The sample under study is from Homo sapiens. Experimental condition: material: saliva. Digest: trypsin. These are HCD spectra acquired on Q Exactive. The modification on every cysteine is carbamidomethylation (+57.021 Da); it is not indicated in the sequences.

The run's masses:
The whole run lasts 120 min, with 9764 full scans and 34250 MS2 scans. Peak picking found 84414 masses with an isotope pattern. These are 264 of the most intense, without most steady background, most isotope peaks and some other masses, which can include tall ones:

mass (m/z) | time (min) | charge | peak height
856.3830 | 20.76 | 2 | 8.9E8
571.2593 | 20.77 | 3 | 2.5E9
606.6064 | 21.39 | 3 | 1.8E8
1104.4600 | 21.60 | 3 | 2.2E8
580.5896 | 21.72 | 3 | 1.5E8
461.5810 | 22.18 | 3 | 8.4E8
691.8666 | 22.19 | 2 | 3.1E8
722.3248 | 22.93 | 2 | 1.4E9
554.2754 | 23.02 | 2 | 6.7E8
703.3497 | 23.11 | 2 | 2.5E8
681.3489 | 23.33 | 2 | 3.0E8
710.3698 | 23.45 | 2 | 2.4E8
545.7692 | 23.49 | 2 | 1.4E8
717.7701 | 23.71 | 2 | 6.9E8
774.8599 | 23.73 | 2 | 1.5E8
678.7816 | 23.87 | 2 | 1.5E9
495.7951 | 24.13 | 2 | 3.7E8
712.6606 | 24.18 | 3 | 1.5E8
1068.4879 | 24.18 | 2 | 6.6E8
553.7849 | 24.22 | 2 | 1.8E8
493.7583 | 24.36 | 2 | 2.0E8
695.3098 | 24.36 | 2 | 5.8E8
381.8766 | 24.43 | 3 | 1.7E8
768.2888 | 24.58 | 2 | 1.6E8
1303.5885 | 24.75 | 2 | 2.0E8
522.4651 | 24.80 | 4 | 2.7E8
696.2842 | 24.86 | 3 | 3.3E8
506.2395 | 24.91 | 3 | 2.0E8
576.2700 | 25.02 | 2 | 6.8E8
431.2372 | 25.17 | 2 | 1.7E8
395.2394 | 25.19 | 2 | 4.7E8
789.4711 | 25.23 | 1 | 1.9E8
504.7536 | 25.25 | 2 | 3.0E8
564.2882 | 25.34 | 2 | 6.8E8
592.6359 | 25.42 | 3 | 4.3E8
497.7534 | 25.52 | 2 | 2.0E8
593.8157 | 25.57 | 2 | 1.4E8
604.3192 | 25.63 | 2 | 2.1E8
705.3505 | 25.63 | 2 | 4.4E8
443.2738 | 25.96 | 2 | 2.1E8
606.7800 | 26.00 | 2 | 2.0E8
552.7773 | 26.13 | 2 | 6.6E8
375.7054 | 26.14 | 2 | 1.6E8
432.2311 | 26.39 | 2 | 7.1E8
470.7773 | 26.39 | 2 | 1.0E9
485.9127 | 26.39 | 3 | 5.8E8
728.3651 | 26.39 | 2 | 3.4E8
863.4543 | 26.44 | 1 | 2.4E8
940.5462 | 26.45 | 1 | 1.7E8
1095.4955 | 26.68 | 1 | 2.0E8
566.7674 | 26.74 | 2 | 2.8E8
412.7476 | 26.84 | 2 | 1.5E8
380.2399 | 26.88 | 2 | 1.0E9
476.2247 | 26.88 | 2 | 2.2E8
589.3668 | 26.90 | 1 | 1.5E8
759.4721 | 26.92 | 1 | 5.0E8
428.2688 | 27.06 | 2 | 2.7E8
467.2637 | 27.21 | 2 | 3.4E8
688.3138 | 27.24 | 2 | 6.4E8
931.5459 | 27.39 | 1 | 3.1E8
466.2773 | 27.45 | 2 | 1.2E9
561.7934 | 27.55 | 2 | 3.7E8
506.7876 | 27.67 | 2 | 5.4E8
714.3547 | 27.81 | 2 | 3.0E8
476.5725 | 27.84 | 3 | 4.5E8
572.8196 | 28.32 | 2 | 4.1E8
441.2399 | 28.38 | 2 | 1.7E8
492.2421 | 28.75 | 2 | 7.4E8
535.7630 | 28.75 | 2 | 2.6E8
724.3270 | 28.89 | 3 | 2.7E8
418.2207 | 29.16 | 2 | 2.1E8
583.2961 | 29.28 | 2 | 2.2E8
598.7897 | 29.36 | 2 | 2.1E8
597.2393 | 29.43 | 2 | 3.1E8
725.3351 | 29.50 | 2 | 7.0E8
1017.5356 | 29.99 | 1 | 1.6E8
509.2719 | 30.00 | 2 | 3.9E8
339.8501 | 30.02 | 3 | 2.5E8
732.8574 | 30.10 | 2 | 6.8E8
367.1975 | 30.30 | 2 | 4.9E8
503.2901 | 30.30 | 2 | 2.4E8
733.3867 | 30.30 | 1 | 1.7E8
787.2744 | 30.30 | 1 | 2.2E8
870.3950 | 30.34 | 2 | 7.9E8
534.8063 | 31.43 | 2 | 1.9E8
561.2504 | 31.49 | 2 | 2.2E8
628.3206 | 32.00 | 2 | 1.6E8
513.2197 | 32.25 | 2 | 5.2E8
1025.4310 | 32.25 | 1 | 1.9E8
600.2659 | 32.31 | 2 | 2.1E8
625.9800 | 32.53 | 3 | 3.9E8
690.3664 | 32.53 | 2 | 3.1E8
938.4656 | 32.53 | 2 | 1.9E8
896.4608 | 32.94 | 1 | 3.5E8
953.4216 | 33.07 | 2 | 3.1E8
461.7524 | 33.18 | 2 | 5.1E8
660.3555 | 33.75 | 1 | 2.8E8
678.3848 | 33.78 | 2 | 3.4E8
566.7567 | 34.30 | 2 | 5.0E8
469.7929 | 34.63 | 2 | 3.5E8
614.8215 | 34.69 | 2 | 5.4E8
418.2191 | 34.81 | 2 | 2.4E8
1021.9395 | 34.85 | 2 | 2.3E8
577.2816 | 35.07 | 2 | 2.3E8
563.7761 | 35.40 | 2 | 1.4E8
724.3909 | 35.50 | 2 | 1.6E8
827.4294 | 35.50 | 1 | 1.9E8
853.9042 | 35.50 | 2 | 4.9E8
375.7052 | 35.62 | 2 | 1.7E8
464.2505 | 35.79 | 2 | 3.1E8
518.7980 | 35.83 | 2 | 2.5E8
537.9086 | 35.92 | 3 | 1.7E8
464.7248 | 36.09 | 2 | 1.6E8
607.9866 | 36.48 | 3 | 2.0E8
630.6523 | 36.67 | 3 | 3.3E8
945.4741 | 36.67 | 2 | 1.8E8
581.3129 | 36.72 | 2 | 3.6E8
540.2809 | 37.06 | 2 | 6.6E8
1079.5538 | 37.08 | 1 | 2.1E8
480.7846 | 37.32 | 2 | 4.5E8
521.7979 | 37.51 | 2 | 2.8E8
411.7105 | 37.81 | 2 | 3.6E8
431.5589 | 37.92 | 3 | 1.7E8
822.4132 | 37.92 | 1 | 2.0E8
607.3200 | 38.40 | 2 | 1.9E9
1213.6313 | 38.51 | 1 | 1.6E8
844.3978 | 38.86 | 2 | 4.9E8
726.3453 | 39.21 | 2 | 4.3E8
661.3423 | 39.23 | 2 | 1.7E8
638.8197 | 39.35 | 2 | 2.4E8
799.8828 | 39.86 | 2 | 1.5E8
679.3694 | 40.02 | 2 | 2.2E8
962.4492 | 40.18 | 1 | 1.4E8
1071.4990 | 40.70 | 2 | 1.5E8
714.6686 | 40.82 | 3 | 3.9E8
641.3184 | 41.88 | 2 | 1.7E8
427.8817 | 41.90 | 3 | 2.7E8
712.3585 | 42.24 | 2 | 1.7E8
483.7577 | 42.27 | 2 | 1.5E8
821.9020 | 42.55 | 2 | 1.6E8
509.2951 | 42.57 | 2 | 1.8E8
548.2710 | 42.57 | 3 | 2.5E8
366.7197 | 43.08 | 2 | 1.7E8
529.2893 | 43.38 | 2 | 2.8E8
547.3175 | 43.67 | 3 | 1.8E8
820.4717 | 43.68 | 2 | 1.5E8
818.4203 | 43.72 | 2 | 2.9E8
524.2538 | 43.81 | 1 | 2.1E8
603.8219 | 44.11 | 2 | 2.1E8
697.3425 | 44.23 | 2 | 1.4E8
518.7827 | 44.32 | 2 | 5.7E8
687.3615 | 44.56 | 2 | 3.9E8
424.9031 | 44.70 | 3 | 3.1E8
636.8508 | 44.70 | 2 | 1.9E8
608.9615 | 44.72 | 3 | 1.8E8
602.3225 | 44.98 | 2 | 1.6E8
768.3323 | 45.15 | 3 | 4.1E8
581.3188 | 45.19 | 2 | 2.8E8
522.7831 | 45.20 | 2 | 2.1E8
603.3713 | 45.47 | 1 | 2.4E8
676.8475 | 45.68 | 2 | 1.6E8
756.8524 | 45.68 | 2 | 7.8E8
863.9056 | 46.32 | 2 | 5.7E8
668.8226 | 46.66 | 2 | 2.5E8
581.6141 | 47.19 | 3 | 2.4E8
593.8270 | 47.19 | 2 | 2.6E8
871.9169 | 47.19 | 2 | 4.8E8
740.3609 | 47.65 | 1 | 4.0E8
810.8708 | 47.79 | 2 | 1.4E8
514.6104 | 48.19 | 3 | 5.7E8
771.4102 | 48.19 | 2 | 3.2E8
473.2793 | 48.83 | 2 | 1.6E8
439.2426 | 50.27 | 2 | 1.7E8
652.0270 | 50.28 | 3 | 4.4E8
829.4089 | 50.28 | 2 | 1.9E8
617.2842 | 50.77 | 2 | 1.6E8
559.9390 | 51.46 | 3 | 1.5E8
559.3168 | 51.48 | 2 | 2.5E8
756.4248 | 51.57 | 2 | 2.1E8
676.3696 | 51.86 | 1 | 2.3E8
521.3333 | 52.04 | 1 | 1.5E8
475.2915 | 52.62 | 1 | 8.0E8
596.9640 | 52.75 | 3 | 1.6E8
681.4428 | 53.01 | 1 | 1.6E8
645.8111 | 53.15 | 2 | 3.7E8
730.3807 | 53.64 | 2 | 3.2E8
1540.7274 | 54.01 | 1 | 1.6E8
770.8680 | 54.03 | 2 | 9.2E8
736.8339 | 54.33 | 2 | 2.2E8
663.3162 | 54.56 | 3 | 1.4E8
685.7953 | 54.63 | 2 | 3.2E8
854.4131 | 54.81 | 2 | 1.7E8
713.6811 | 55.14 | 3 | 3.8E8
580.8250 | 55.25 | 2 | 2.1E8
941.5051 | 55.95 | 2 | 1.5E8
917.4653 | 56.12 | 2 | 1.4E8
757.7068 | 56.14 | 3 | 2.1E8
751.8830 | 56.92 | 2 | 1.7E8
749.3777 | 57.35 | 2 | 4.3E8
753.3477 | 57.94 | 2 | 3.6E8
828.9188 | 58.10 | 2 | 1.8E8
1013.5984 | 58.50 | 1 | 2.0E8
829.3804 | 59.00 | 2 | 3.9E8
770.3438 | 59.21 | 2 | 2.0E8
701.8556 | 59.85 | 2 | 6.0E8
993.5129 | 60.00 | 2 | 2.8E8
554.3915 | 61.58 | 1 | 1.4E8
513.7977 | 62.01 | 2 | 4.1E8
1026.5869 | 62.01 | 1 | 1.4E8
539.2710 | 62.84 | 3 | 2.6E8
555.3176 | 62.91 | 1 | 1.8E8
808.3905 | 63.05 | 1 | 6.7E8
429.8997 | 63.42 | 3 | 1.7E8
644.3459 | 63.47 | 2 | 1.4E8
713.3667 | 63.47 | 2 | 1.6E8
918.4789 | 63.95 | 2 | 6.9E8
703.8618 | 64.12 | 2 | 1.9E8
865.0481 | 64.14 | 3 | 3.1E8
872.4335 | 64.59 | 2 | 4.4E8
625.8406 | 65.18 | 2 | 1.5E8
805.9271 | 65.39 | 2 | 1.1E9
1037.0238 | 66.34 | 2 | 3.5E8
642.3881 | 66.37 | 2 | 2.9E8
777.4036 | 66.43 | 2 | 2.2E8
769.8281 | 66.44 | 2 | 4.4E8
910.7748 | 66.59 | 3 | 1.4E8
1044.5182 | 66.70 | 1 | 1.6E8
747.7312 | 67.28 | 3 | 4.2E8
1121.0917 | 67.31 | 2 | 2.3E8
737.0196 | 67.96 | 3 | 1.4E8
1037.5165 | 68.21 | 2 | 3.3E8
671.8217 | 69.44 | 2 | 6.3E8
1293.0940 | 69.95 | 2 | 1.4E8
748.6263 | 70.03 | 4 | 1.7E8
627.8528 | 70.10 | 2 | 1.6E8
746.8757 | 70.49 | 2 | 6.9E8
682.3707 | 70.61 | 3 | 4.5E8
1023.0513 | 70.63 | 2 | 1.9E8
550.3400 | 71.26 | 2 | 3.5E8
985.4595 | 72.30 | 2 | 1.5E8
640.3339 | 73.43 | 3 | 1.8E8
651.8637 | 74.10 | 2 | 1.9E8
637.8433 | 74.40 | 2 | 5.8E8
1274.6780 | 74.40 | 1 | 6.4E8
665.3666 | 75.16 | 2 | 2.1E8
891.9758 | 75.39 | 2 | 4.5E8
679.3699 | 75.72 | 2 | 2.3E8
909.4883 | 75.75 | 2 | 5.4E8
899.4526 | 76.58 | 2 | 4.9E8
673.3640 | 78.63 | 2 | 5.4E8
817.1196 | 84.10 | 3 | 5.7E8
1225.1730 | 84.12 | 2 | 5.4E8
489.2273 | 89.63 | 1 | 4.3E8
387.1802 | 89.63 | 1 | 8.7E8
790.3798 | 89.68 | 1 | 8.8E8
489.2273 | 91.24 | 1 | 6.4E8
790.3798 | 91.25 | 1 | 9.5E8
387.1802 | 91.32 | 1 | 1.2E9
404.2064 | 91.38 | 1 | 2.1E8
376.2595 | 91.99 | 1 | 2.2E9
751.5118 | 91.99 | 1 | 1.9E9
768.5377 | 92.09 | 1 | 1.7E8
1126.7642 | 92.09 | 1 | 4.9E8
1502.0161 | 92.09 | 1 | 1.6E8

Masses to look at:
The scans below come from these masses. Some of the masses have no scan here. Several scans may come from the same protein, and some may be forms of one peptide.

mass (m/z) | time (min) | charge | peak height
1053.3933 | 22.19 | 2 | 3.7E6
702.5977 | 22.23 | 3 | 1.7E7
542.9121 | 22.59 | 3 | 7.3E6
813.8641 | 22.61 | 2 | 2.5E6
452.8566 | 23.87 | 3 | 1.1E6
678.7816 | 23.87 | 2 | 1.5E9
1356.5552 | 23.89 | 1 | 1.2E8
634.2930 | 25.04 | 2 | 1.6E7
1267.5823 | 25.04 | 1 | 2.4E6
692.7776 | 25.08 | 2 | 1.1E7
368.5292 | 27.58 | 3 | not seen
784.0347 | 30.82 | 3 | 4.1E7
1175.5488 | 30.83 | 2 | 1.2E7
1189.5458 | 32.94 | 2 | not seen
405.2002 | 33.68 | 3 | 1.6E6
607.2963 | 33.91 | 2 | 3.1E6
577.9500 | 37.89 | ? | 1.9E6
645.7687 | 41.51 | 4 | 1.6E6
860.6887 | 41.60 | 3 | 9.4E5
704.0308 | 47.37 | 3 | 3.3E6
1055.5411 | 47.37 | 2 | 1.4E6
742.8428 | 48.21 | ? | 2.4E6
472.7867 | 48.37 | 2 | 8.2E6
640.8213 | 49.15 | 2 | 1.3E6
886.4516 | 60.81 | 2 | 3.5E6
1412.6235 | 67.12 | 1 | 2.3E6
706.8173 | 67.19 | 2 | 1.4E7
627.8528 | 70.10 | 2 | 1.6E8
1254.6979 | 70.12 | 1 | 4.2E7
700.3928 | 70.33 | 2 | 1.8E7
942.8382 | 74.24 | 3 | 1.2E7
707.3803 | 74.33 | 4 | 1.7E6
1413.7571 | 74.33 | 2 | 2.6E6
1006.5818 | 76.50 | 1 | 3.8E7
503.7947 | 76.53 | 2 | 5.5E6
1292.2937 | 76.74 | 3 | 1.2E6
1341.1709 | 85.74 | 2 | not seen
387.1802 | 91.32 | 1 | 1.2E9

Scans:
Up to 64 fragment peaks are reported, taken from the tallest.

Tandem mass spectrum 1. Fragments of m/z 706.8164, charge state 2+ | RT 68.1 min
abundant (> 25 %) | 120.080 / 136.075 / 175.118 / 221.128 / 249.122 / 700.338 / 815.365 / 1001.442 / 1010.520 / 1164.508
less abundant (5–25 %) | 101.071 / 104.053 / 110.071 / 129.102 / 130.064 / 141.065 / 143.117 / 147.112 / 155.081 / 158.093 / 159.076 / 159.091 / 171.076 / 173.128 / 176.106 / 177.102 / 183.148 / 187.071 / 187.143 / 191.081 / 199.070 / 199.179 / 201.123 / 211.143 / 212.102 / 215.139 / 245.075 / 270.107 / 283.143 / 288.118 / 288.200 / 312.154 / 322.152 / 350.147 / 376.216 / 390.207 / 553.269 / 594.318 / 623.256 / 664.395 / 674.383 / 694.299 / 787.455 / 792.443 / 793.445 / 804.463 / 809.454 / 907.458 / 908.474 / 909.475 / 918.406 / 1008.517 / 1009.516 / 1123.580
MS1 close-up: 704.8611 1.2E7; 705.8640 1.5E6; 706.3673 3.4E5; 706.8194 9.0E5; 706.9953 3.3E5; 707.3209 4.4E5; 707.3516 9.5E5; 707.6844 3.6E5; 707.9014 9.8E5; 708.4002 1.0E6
Candidate: TFYWDFYTNR (secure, 99%)
Source protein: Prolactin-inducible protein (PIP, P12273)
Annotated peaks: y1 175.12, y3 390.21, y4 553.27, y5 700.34, y6 815.37, y7 1001.44, y8 1164.51, b2 249.12, y1-17 158.09, a2 221.13, internal YW-28 322.15, internal YW 350.15, imm. F 120.08, imm. Y 136.08, imm. W 159.09

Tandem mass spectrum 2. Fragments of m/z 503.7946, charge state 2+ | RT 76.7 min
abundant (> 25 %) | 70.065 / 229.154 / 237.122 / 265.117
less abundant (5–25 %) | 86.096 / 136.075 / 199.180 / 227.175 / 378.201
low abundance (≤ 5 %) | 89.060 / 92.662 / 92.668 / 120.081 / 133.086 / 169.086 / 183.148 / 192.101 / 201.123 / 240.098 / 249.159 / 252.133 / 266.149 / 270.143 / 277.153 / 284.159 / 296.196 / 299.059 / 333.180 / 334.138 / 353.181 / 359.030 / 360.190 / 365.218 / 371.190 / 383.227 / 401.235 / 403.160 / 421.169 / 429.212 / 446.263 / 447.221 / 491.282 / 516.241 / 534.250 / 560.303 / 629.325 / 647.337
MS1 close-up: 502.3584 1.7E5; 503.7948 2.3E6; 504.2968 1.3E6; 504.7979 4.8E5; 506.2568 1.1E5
Candidate: TYLISSIPL (probable, 90%)
Source protein: Prolactin-inducible protein (PIP, P12273)
Annotated peaks: y2 229.15, b2 265.12, b3 378.20, b4 491.28, b3-18 360.19, b5-18 560.30, b6-18 647.34, a2 237.12, internal LI-28 199.18, internal IS 201.12, internal LI 227.18, internal YL-28 249.16, internal YL 277.15, imm. P 70.07, imm. L/I 86.10, imm. Y 136.08

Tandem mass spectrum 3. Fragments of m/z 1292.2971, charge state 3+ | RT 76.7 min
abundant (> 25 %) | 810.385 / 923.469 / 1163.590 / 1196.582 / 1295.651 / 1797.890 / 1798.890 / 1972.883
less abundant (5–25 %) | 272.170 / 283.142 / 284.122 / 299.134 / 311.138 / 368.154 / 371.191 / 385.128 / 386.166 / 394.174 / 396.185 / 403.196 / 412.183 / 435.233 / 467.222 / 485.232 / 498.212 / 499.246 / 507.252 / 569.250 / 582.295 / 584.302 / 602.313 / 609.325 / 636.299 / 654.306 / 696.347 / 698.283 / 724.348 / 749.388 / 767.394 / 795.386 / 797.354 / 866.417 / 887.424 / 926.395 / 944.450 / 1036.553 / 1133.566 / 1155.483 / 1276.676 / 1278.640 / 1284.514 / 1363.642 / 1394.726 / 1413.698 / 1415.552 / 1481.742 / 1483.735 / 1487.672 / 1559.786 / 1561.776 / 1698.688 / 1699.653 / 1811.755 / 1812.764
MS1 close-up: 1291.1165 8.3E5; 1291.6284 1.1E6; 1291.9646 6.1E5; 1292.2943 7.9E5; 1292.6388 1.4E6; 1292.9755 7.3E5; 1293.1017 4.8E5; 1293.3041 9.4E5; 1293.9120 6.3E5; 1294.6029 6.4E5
Candidate: TSQDITSSTETSTVLYKMPSGATPEVSR[Methyl]TEVMPSSR (outside chance, 10%) or TSQD[Methyl]ITSSTETSTVLYKMPSGATPEVSRTEVMPSSR (outside chance, 10%) or TSQDITSSTETSTVLYKMPSGATPEVSRTE[Methyl]VMPSSR (outside chance, 5%) or TSQDITSSTE[Methyl]TSTVLYKMPSGATPEVSRTEVMPSSR (outside chance, 5%)
Source protein: Mucin-16 (MUC16, Q8WXI7), if the peptide is right
Annotated peaks, assuming the first: y7^2 403.20, y10 1163.59, y10^2 582.30, y12^2 696.35, y14^2 795.39, b3-18 299.13

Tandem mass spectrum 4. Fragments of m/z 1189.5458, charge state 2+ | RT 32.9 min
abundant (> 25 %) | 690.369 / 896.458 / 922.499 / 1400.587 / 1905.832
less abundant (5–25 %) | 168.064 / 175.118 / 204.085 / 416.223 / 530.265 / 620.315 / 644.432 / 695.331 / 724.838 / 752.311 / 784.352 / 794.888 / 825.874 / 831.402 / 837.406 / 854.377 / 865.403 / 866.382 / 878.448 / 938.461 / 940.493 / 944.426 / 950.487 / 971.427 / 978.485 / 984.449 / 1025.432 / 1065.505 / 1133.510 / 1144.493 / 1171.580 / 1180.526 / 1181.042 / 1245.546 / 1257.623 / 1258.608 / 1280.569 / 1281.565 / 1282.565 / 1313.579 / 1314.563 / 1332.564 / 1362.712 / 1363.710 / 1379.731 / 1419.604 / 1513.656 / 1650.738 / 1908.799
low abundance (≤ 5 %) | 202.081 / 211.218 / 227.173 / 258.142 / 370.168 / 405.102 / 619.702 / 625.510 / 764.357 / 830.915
Candidate: LLEGEDAHLSS[Formyl]QQASGQSYSSR (outside chance, 25%) or LLEGEDAHLSSQQAS[Formyl]GQSYSSR (outside chance, 10%)
Source protein: Keratin, type I cytoskeletal 16 (KRT16, P08779) (or a close relative), a common contaminant, if the peptide is right
Annotated peaks, assuming the first: y1 175.12, y7 784.35, y12 1313.58, y13 1400.59, y14 1513.66, y15 1650.74, y15^2 825.87, b2 227.17, b8 865.40, b9 978.49, b10 1065.51, b11 1180.53, y8-17 854.38, b13-17 1419.60, a8 837.41, a9 950.49, p-17^2 1181.04

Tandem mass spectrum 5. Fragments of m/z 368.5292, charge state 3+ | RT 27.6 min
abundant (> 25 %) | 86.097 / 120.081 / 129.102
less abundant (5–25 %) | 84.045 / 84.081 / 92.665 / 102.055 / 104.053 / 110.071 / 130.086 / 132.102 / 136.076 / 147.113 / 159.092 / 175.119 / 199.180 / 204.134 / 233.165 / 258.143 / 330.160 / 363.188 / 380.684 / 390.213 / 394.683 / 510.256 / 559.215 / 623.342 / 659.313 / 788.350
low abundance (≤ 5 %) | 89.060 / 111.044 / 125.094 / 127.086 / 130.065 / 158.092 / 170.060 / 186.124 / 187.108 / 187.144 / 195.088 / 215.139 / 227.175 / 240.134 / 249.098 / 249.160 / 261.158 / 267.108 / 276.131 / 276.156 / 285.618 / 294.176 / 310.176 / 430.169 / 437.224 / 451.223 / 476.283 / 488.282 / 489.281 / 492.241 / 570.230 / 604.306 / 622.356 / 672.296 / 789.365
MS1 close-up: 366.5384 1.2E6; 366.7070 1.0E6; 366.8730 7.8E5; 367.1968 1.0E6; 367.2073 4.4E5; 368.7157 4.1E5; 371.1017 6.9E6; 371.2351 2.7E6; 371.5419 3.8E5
Candidate: TKYEHELAL (uncertain, 40%)
Source protein: Keratin, type I cytoskeletal 16 (KRT16, P08779) (or a close relative), a common contaminant, if the peptide is right
Annotated peaks: y1 132.10, b5 659.31, b5^2 330.16, b6 788.35, b6^2 394.68, b7^2 451.22, internal YEH 430.17, internal YEHE 559.22, imm. E-18 84.05, imm. K-17 84.08, imm. L/I 86.10, imm. E 102.06, imm. H 110.07, imm. Y 136.08

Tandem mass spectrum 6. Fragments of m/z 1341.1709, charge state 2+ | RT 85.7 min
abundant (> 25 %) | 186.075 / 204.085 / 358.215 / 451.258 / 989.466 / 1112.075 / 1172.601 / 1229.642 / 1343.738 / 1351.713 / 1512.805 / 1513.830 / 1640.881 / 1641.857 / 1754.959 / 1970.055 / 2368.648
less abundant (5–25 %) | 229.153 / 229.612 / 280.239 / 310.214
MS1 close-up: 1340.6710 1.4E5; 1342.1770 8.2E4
Candidate: no peptide assigned

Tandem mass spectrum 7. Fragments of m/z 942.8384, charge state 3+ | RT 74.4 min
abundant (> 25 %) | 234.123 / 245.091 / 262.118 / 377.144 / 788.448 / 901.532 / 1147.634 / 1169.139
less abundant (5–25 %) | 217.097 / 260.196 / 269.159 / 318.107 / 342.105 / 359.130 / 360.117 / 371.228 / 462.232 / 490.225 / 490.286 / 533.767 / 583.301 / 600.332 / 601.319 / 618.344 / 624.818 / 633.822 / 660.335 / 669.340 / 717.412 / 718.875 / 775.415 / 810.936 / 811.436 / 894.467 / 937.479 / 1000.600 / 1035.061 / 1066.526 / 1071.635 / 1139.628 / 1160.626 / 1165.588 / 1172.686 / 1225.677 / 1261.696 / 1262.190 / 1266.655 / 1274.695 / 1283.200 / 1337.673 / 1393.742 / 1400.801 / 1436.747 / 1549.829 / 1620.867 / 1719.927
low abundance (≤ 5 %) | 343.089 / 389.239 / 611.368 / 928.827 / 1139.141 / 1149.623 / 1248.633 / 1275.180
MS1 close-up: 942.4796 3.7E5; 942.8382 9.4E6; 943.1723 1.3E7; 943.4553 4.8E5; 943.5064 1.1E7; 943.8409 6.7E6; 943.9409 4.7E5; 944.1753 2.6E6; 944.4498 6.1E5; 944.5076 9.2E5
Candidate: NFDIPK[Carbamyl]SVRPNDEVTAVLAVQTELK (probable, 90%)
Source protein: Prolactin-inducible protein (PIP, P12273)
Annotated peaks: y2 260.20, y3 389.24, y4 490.29, y5 618.34, y6 717.41, y7 788.45, y8 901.53, y9 1000.60, y10 1071.64, y11 1172.69, y13 1400.80, y19^2 1035.06, y21^2 1169.14, y22^2 1225.68, y23^2 1283.20, b2 262.12, b3 377.14, b4 490.23, y3-18 371.23, y5-18 600.33, y5-17 601.32, y21-17^2 1160.63, b2-17 245.09, b3-18 359.13, b3-17 360.12, a2 234.12, a4 462.23, internal PK[Carbamyl] 269.16

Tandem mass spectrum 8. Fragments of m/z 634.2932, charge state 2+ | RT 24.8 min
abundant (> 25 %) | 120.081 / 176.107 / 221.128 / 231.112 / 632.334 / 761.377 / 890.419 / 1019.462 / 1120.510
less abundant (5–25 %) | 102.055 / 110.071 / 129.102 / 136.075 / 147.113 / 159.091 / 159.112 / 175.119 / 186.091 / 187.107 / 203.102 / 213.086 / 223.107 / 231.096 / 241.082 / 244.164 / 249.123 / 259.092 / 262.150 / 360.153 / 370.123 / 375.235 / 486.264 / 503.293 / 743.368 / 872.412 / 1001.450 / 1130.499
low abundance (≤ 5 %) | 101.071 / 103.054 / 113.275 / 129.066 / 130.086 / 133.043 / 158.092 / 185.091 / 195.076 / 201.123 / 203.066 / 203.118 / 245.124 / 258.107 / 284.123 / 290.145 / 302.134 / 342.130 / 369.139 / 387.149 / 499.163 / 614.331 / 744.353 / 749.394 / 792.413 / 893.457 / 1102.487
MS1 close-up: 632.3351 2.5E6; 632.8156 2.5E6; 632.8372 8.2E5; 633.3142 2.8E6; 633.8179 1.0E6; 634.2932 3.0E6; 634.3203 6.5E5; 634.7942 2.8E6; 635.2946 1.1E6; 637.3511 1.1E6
Candidate: FTEEEEQLSR (secure, 99%)
Source protein: Cocaine esterase (CES2, O00748)
Annotated peaks: y1 175.12, y2 262.15, y3 375.24, y4 503.29, y5 632.33, y6 761.38, y7 890.42, y8 1019.46, y9 1120.51, b2 249.12, y1-17 158.09, y2-17 245.12, y4-17 486.26, y6-18 743.37, y6-17 744.35, y7-18 872.41, y8-18 1001.45, b2-18 231.11, b3-18 360.15, a2 221.13, internal LS 201.12, internal TE-28 203.10, internal TE-18 213.09, internal TE 231.10, internal EE-18 241.08, internal EQ 258.11, internal EE 259.09, internal EEQ-18 369.14, internal EEQ 387.15, imm. Q 101.07, imm. E 102.06, imm. F 120.08

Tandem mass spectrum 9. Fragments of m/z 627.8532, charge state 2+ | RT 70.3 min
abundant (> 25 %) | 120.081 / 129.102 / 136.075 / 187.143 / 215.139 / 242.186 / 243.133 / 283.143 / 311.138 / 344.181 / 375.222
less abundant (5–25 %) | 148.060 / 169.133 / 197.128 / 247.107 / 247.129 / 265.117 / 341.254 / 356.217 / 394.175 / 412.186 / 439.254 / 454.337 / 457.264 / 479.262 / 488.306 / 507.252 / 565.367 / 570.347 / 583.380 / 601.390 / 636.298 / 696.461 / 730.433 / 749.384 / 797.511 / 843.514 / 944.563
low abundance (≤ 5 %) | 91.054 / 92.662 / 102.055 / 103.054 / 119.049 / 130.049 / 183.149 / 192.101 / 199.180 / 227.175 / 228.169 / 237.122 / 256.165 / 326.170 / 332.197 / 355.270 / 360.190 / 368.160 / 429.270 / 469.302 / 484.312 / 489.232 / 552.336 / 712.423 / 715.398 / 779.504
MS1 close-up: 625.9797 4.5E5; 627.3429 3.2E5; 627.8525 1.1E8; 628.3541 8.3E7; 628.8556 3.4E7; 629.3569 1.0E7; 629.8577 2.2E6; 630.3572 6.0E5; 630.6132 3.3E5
Candidate: FYTIEILKVE (secure, 99%)
Source protein: Prolactin-inducible protein (PIP, P12273)
Annotated peaks: y1 148.06, y2 247.13, y3 375.22, y4 488.31, y5 601.39, y6 730.43, y7 843.51, y8 944.56, b2 311.14, b3 412.19, y1-18 130.05, y5-18 583.38, y6-18 712.42, b3-18 394.18, b5-18 636.30, b6-18 749.38, a2 283.14, internal TI-28 187.14, internal TI-18 197.13, internal IL-28 199.18, internal TI 215.14, internal IL 227.18, internal KV 228.17, internal YT-28 237.12, internal LK 242.19, internal IE 243.13, internal YT-18 247.11, internal YT 265.12, internal TIE-18 326.17, internal LKV 341.25, internal TIE 344.18, internal ILK 355.27, internal IEI 356.22, internal ILKV 454.34, internal TIEI 457.26, internal IEIL 469.30, internal EILK 484.31, imm. E 102.06, imm. F 120.08, imm. Y 136.08

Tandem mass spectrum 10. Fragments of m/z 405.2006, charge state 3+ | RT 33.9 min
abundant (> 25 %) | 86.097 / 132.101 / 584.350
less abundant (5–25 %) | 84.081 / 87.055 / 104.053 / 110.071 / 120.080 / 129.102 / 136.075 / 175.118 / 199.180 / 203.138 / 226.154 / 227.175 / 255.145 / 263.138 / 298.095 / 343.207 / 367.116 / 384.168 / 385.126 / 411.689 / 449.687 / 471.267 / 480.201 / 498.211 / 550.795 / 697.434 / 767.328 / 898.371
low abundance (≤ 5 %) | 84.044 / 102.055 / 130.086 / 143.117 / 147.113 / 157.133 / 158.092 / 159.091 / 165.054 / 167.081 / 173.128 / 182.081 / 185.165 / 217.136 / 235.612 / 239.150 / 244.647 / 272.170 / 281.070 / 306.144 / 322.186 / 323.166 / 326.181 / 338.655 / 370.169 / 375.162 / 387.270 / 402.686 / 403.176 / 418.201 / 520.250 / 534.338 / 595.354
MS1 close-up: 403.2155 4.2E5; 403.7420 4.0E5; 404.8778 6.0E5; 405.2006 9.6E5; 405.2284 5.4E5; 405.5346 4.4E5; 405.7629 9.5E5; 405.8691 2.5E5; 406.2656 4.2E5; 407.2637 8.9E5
Candidate: KNHEEEMLAL (uncertain, 60%)
Source protein: Keratin, type I cytoskeletal 16 (KRT16, P08779) (or a close relative), a common contaminant, if the peptide is right
Annotated peaks: y1 132.10, y2 203.14, b6 767.33, b6^2 384.17, b7 898.37, b7^2 449.69, b6-18^2 375.16, imm. E-18 84.04, imm. K-17 84.08, imm. L/I 86.10, imm. N 87.06, imm. E 102.06, imm. M 104.05, imm. H 110.07

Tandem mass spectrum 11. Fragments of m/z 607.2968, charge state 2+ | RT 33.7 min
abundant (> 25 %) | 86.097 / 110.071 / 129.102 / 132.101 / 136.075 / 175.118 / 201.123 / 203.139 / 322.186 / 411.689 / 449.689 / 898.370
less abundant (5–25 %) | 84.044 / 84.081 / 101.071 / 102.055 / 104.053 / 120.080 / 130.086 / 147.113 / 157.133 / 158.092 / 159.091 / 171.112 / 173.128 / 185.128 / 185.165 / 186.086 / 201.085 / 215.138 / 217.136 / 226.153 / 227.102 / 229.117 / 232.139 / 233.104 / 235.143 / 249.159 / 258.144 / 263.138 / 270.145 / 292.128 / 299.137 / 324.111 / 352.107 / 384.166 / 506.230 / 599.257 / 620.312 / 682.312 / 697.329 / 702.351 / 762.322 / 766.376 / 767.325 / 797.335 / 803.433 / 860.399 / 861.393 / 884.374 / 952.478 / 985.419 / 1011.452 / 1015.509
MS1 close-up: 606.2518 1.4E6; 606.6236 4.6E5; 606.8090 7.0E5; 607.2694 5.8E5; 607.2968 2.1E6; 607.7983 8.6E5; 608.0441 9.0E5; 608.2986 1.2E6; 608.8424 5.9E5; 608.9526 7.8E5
Candidate: KNHEEEMLAL (uncertain, 55%)
Source protein: Keratin, type I cytoskeletal 16 (KRT16, P08779) (or a close relative), a common contaminant, if the peptide is right
Annotated peaks: y1 132.10, y2 203.14, b6 767.33, b6^2 384.17, b7 898.37, b7^2 449.69, b8 1011.45, b8^2 506.23, y2-18 185.13, imm. E-18 84.04, imm. K-17 84.08, imm. L/I 86.10, imm. E 102.06, imm. M 104.05, imm. H 110.07

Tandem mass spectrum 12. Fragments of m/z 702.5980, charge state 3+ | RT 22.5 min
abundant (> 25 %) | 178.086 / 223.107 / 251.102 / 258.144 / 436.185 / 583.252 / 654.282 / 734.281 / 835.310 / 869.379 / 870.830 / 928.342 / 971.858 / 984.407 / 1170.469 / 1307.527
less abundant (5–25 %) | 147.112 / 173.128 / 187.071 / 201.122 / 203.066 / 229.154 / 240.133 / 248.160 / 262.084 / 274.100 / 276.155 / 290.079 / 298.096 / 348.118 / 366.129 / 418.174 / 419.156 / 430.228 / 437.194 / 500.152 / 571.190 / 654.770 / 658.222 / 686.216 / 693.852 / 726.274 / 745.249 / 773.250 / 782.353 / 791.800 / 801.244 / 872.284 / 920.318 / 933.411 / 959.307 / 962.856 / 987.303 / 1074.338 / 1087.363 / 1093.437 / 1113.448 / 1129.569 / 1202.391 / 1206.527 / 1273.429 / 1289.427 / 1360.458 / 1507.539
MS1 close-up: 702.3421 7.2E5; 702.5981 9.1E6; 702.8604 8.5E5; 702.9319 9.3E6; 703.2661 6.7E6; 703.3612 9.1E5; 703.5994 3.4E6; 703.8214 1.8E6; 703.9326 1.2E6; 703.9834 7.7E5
Candidate: YSDASDCHGEDSQAFCEK (secure, 99%)
Source protein: Alpha-2-macroglobulin (A2M, P01023)
Annotated peaks: y1 147.11, y2 276.16, y3 436.19, y4 583.25, y6 782.35, y7 869.38, y8 984.41, y9 1113.45, y10 1170.47, y11 1307.53, y12^2 734.28, y13^2 791.80, y14^2 835.31, y15^2 870.83, y16^2 928.34, y17^2 971.86, b2 251.10, b3 366.13, y2-18 258.14, y3-18 418.17, y17-18^2 962.86, b3-18 348.12, b4-18 419.16, a2 223.11, internal DA 187.07, internal SD 203.07, internal CE-28 262.08, internal SDA 274.10, internal CE 290.08, internal CH 298.10, internal SDCH 500.15

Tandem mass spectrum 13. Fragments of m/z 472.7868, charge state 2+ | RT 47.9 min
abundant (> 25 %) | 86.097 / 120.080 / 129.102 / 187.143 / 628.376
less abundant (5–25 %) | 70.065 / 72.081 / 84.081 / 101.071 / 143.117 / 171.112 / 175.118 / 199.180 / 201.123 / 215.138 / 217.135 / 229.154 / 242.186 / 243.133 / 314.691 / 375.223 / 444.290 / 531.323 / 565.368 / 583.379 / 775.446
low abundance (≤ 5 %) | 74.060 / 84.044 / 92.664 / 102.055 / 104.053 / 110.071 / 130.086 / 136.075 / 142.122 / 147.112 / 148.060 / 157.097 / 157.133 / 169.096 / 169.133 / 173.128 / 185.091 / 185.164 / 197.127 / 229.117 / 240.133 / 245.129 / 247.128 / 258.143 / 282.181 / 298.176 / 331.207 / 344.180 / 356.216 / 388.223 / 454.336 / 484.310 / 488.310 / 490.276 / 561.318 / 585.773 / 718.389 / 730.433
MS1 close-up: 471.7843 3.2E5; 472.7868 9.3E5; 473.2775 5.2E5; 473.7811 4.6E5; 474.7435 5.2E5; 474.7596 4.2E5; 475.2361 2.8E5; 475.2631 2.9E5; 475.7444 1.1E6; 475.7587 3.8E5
Compared with scan 9, this peptide measures about 310.13 Da lighter. The peaks in common include scan 9's y1, y2, y3, y4 and y6.
Candidate: TIEILKVE (favoured, 75%)
Source protein: Prolactin-inducible protein (PIP, P12273), if the peptide is right
Annotated peaks: y1 148.06, y2 247.13, y3 375.22, y4 488.31, y6 730.43, b2 215.14, b3 344.18, y2-18 229.12, y5-18 583.38, b2-18 197.13, a1 74.06, a2 187.14, internal IEI 356.22, internal ILKV 454.34, internal EILK 484.31, imm. V 72.08, imm. E-18 84.04, imm. K-17 84.08, imm. L/I 86.10, imm. E 102.06

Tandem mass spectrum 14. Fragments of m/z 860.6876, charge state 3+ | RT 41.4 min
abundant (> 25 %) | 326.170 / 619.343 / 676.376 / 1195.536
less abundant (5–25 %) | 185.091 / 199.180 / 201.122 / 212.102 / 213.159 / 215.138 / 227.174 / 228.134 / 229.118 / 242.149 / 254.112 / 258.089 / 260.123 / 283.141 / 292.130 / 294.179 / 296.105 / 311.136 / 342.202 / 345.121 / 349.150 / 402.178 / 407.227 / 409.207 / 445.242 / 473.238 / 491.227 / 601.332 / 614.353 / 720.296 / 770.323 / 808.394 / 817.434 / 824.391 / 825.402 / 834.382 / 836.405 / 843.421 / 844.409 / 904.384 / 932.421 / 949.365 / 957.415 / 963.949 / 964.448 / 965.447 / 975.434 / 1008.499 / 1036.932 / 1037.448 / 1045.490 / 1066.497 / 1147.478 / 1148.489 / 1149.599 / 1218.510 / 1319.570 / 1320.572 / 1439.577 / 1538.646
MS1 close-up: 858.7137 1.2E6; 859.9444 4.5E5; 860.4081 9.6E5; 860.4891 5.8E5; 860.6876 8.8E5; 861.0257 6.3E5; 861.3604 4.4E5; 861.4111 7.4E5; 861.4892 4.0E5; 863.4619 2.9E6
Candidate: SPCYGYQWVSEEHEEAHHTAY (probable, 90%)
Source protein: Alpha-2-macroglobulin (A2M, P01023)
Annotated peaks: y4 491.23, y8 957.42, y12 1439.58, y12^2 720.30, y13 1538.65, y17^2 1036.93, b2 185.09, b3 345.12

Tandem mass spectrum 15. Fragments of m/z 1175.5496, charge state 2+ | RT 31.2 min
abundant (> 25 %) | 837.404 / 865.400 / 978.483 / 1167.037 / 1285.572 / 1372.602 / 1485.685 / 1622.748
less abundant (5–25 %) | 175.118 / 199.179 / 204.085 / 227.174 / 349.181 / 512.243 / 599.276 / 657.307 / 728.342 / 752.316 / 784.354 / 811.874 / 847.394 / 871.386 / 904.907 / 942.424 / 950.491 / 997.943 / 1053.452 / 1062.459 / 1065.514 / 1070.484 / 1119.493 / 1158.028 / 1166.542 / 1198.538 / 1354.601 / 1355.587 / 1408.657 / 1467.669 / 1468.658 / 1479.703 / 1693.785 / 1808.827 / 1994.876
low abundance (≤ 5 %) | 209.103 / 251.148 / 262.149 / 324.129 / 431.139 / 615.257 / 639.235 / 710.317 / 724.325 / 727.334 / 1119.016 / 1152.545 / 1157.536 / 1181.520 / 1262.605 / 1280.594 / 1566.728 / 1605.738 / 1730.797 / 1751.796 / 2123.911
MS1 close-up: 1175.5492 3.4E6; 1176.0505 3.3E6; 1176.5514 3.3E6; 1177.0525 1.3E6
Candidate: LLEGEDAHLSSQQASGQSYSSR (secure, 99%)
Source protein: Keratin, type I cytoskeletal 16 (KRT16, P08779) (or a close relative), a common contaminant
Annotated peaks: y1 175.12, y2 262.15, y3 349.18, y4 512.24, y5 599.28, y6 727.33, y7 784.35, y8 871.39, y9 942.42, y10 1070.48, y11 1198.54, y12 1285.57, y13 1372.60, y14 1485.69, y15 1622.75, y15^2 811.87, y16 1693.79, y16^2 847.39, y17^2 904.91, y19 1994.88, y19^2 997.94, y20 2123.91, y20^2 1062.46, b2 227.17, b6 657.31, b7 728.34, b8 865.40, b9 978.48, b10 1065.51, b11 1152.55, b12 1280.59, b13 1408.66, b14 1479.70, b15 1566.73, b17 1751.80, y10-17 1053.45, y11-17 1181.52, y13-18 1354.60, y13-17 1355.59, y14-18 1467.67, y14-17 1468.66, b12-18 1262.61, b16-18 1605.74, a2 199.18, a8 837.40, a9 950.49, p-18^2 1166.54, p-17^2 1167.04, internal AH 209.10, internal HL 251.15, internal DAH 324.13, internal EGED 431.14

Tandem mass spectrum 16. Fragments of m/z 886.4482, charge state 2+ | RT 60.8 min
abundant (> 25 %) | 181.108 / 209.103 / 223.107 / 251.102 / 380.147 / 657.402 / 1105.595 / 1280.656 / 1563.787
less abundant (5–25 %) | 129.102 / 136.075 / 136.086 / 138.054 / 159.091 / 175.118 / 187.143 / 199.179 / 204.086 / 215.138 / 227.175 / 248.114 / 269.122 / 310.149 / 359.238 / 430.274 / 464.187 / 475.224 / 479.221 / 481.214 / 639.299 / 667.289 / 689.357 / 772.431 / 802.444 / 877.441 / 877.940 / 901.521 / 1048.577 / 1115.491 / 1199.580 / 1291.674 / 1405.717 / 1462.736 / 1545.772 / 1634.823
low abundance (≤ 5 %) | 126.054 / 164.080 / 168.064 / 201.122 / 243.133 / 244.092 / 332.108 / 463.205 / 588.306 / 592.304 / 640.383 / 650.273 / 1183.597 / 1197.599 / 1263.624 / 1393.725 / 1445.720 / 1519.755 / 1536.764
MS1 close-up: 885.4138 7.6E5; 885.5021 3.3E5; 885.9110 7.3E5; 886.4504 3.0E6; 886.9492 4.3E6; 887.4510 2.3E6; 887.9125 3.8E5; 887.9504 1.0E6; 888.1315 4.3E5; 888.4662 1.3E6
Candidate: HATGNWGYLDQVAALR (secure, 99%)
Source protein: Cocaine esterase (CES2, O00748)
Annotated peaks: y1 175.12, y3 359.24, y4 430.27, y6 657.40, y7 772.43, y9 1048.58, y10 1105.60, y11 1291.67, y12 1405.72, y13 1462.74, y14 1563.79, y15 1634.82, b2 209.10, b3 310.15, b5 481.21, b6 667.29, b10 1115.49, y13-17 1445.72, y14-18 1545.77, b5-18 463.21, b5-17 464.19, a2 181.11, a6 639.30, p-18^2 877.44, internal DQ 244.09, imm. Y 136.08, imm. W 159.09, p-18^2 13C 877.94

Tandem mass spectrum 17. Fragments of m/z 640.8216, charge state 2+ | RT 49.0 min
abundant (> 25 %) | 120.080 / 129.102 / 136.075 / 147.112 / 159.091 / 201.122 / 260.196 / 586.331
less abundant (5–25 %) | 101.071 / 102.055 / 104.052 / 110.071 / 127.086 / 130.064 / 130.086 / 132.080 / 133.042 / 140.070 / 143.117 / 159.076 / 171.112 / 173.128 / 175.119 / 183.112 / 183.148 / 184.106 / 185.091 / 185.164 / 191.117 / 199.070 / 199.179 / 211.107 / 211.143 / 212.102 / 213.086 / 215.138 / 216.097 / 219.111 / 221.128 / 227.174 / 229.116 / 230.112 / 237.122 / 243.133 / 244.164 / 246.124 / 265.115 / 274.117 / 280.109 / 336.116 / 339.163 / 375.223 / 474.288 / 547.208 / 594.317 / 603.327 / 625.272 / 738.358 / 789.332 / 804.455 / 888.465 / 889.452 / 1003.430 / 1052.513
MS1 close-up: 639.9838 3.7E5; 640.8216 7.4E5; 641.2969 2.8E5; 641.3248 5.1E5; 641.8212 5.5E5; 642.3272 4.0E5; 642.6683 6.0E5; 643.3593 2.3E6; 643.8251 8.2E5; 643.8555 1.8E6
Candidate: QTYGDIEVDLK (secure, 99%)
Source protein: Receptor-type tyrosine-protein phosphatase C (PTPRC, P08575)
Annotated peaks: y1 147.11, y2 260.20, y3 375.22, y4 474.29, y5 603.33, y8 888.47, b2 230.11, y1-18 129.10, y1-17 130.09, b2-18 212.10, b2-17 213.09, b5-18 547.21, b7-18 789.33, b9-18 1003.43, a1 101.07, internal YGD 336.12, imm. E 102.06, imm. Y 136.08

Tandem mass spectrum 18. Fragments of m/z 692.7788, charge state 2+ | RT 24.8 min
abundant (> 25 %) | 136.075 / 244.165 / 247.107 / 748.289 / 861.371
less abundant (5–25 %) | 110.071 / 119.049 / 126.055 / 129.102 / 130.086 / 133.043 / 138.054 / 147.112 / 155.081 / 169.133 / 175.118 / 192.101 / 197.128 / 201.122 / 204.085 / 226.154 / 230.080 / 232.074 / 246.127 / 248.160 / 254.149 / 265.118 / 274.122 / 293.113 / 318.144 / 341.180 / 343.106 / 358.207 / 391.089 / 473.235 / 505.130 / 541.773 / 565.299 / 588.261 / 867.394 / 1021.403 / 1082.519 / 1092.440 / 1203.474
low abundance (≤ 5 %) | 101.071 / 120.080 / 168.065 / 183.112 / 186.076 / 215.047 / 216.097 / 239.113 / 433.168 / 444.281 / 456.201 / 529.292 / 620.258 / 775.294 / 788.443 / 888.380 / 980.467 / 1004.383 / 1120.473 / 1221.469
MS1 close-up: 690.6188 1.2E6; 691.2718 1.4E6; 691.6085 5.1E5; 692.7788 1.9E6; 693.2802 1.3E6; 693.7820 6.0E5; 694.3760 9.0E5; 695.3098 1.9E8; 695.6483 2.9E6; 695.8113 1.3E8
Candidate: YT[Formyl]ACLCDDNPK (probable, 85%)
Source protein: Prolactin-inducible protein (PIP, P12273)
Annotated peaks: y1 147.11, y2 244.17, y3 358.21, y4 473.24, y5 588.26, y6 748.29, y7 861.37, y8 1021.40, y9 1092.44, b2 293.11, y1-18 129.10, y1-17 130.09, y2-18 226.15, y3-17 341.18, y8-17 1004.38, y10-18 1203.47, a2 265.12, internal AC 232.07, internal CL-28 246.13, internal CL 274.12, internal CDD 391.09, internal CDDN 505.13, imm. C(cam) 133.04, imm. Y 136.08

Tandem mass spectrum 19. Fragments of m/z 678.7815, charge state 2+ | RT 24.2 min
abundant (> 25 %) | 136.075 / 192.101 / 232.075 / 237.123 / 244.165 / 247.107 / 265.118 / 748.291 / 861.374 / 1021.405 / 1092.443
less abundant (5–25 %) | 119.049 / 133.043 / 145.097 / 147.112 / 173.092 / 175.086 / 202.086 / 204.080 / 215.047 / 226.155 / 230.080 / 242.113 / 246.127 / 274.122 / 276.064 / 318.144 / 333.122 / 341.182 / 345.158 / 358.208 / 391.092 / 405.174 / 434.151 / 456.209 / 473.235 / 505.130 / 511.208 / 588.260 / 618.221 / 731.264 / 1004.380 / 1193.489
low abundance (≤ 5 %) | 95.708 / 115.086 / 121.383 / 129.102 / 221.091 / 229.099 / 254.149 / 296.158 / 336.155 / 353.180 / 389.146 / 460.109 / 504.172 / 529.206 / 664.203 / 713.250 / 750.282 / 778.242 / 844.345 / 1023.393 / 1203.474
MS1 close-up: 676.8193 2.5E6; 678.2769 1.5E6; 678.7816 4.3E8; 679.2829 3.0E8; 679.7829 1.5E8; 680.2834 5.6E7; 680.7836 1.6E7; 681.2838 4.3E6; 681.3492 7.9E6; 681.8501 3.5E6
Relative to scan 18, the neutral mass is about 27.99 Da lighter. Recurring here: that scan's y2, y3, y4, y5, y6, y7, y8 and y9. Moved by the same mass: that scan's b2 to 265.12.
Candidate: YTACLCDDNPK (secure, 99%)
Source protein: Prolactin-inducible protein (PIP, P12273)
Annotated peaks: y1 147.11, y2 244.17, y3 358.21, y4 473.24, y5 588.26, y6 748.29, y7 861.37, y8 1021.41, y8^2 511.21, y9 1092.44, y10 1193.49, b2 265.12, b3 336.16, y1-18 129.10, y2-18 226.16, y3-17 341.18, y4-17 456.21, y6-17 731.26, y7-17 844.35, y8-17 1004.38, b2-18 247.11, b3-18 318.14, a2 237.12, internal TA-28 145.10, internal TA 173.09, internal AC-28 204.08, internal AC 232.08, internal CL-28 246.13, internal CL 274.12, internal CD 276.06, internal TAC 333.12, internal ACL 345.16, internal LCD 389.15, internal CDD 391.09, internal CLC 434.15, internal LCDD 504.17, internal CDDN 505.13, imm. C(cam) 133.04, imm. Y 136.08

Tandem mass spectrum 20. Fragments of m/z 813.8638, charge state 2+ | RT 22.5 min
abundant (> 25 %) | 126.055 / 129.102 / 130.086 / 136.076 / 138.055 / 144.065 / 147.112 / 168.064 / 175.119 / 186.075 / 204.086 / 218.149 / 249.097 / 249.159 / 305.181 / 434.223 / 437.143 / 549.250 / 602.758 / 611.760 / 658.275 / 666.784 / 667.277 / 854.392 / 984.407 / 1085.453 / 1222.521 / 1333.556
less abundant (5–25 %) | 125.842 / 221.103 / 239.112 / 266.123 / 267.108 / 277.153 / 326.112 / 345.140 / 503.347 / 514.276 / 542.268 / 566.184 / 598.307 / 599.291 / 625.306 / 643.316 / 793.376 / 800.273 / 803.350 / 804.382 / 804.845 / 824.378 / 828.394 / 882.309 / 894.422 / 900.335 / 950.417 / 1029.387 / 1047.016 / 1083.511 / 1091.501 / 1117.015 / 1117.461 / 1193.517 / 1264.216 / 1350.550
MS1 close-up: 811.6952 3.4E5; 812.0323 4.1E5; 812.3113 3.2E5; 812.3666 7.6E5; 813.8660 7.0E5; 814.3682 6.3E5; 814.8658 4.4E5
Candidate: YIQHTCFQDESAK (secure, 99%)
Source protein: Plakophilin-1 (PKP1, Q13835)
Annotated peaks: y1 147.11, y2 218.15, y3 305.18, y4 434.22, y5 549.25, y7 824.38, y8 984.41, y9 1085.45, y10 1222.52, y10^2 611.76, y11 1350.55, b2 277.15, b4 542.27, b5 643.32, b6 803.35, b7 950.42, b9 1193.52, y1-18 129.10, y1-17 130.09, y10-18^2 602.76, y11-17 1333.56, y11-18^2 666.78, y11-17^2 667.28, b5-18 625.31, a2 249.16, a4 514.28, p-18^2 804.85, internal HT-18 221.10, internal HT 239.11, internal QH 266.12, imm. Y 136.08

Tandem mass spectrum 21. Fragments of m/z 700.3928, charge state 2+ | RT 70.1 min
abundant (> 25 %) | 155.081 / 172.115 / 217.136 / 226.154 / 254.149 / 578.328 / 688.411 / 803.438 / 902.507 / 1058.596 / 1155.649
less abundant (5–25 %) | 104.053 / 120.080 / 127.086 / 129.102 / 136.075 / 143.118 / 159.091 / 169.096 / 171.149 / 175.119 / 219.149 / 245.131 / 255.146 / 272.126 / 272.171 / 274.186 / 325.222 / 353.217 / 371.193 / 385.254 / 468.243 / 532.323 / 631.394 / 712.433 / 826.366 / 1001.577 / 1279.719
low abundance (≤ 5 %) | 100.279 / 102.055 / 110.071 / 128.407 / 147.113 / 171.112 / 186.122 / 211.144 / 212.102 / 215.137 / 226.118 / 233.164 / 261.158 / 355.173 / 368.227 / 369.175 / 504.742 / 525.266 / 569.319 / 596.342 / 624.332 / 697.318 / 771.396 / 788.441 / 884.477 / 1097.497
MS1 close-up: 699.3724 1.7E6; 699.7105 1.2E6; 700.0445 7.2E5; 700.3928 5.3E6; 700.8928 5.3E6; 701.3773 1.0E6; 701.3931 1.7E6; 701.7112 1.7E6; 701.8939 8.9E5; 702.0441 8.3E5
Candidate: MIPGVVDGVFLPR (secure, 99%)
Source protein: Cocaine esterase (CES2, O00748)
Annotated peaks: y1 175.12, y2 272.17, y3 385.25, y4 532.32, y5 631.39, y6 688.41, y7 803.44, y8 902.51, y9 1001.58, y10 1058.60, y11 1155.65, y11^2 578.33, b2 245.13, y2-17 255.15, y3-17 368.23, y11-18^2 569.32, a2 217.14, internal PG-28 127.09, internal PG 155.08, internal IP 211.14, internal FL-28 233.16, internal PGV 254.15, internal FL 261.16, internal VDG 272.13, internal PGVV 353.22, internal GVVD 371.19, internal PGVVD 468.24, internal PGVVDG 525.27, imm. M 104.05, imm. F 120.08

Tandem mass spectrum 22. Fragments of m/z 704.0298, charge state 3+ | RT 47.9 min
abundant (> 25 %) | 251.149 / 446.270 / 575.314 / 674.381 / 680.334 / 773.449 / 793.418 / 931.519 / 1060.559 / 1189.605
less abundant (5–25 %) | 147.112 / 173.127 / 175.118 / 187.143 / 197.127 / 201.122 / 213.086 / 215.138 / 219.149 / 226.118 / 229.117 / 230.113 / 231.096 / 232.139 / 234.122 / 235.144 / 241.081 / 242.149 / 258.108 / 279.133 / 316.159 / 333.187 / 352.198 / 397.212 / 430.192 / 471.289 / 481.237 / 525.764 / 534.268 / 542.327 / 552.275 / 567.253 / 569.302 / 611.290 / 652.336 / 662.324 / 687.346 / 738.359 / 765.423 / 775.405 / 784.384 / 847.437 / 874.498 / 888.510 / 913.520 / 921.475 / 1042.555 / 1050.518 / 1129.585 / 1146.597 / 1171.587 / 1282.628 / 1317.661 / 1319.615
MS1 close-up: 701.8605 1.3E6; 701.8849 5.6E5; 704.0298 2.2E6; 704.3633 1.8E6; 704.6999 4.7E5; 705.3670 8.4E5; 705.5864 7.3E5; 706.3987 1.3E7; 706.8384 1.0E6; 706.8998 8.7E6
Candidate: LHTEAQIQEEGTVVELTGR (secure, 99%)
Source protein: Alpha-2-macroglobulin (A2M, P01023)
Annotated peaks: y1 175.12, y2 232.14, y3 333.19, y4 446.27, y5 575.31, y6 674.38, y7 773.45, y8 874.50, y9 931.52, y10 1060.56, y11 1189.61, y12 1317.66, b2 251.15, b3 352.20, b4 481.24, b5 552.28, b6 680.33, b7 793.42, b7^2 397.21, b8 921.48, b9 1050.52, b9^2 525.76, y3-17 316.16, y10-18 1042.56, y11-18 1171.59, b5-18 534.27, b6-18 662.32, b7-18 775.41, b12-18 1319.62, a6 652.34, a7 765.42, internal TV-28 173.13, internal LT-28 187.14, internal LT-18 197.13, internal TV 201.12, internal TE-18 213.09, internal LT 215.14, internal VE 229.12, internal QE-28 230.11, internal TE 231.10, internal QI 242.15, internal QE 258.11, internal TEAQ 430.19

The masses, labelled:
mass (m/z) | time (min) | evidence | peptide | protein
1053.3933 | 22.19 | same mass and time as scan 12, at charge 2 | YSDASDCHGEDSQAFCEK | A2M
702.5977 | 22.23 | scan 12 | YSDASDCHGEDSQAFCEK | A2M
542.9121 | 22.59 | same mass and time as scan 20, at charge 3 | YIQHTCFQDESAK | PKP1
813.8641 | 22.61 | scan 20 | YIQHTCFQDESAK | PKP1
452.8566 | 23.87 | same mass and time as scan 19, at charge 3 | YTACLCDDNPK | PIP
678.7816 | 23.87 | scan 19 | YTACLCDDNPK | PIP
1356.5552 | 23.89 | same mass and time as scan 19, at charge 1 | YTACLCDDNPK | PIP
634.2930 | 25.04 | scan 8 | FTEEEEQLSR | CES2
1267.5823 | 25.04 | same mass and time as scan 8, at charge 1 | FTEEEEQLSR | CES2
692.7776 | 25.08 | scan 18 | YT[Formyl]ACLCDDNPK | PIP
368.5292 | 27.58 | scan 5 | TKYEHELAL (only a guess) | KRT16 (or a close relative), a contaminant, if the peptide is right
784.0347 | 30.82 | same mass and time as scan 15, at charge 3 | LLEGEDAHLSSQQASGQSYSSR | KRT16 (or a close relative), a contaminant
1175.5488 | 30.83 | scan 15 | LLEGEDAHLSSQQASGQSYSSR | KRT16 (or a close relative), a contaminant
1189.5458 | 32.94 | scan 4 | LLEGEDAHLSS[Formyl]QQASGQSYSSR (only a guess) | KRT16 (or a close relative), a contaminant, if the peptide is right
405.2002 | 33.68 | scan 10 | KNHEEEMLAL (uncertain) | KRT16 (or a close relative), a contaminant, if the peptide is right
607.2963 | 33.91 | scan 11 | KNHEEEMLAL (uncertain) | KRT16 (or a close relative), a contaminant, if the peptide is right
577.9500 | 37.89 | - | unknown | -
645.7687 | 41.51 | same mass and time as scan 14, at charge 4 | SPCYGYQWVSEEHEEAHHTAY | A2M
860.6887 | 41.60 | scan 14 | SPCYGYQWVSEEHEEAHHTAY | A2M
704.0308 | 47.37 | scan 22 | LHTEAQIQEEGTVVELTGR | A2M
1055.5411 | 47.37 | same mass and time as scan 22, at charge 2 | LHTEAQIQEEGTVVELTGR | A2M
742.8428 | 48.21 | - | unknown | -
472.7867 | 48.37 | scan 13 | TIEILKVE (uncertain) | PIP, if the peptide is right
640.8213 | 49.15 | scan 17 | QTYGDIEVDLK | PTPRC
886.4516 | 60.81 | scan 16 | HATGNWGYLDQVAALR | CES2
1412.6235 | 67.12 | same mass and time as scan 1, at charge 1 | TFYWDFYTNR | PIP
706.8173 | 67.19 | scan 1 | TFYWDFYTNR | PIP
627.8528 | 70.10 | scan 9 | FYTIEILKVE | PIP
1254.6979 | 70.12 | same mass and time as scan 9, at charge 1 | FYTIEILKVE | PIP
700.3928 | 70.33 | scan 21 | MIPGVVDGVFLPR | CES2
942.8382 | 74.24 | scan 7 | NFDIPK[Carbamyl]SVRPNDEVTAVLAVQTELK | PIP
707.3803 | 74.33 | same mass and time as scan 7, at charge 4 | NFDIPK[Carbamyl]SVRPNDEVTAVLAVQTELK | PIP
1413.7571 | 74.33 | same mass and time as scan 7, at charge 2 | NFDIPK[Carbamyl]SVRPNDEVTAVLAVQTELK | PIP
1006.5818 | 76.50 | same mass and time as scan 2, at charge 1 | TYLISSIPL | PIP
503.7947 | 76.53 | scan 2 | TYLISSIPL | PIP
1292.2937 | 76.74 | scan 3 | TSQDITSSTETSTVLYKMPSGATPEVSR[Methyl]TEVMPSSR (only a guess) | MUC16, if the peptide is right
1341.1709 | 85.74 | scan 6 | unknown | -
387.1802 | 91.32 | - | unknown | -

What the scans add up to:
- Scans 1, 2, 7, 9, 18 and 19: 5 peptides of Prolactin-inducible protein (PIP, P12273). These scans cover residues 39-63, 70-78, 86-106 and 137-146 of its 146 residues. Scan 13 may belong here too.
- Scans 8, 16 and 21: 3 peptides of Cocaine esterase (CES2, O00748). These scans cover residues 191-206, 309-321 and 476-485 of its 559 residues.
- Scans 12, 14 and 22: 3 peptides of Alpha-2-macroglobulin (A2M, P01023). These scans cover residues 272-289, 320-338 and 429-449 of its 1474 residues.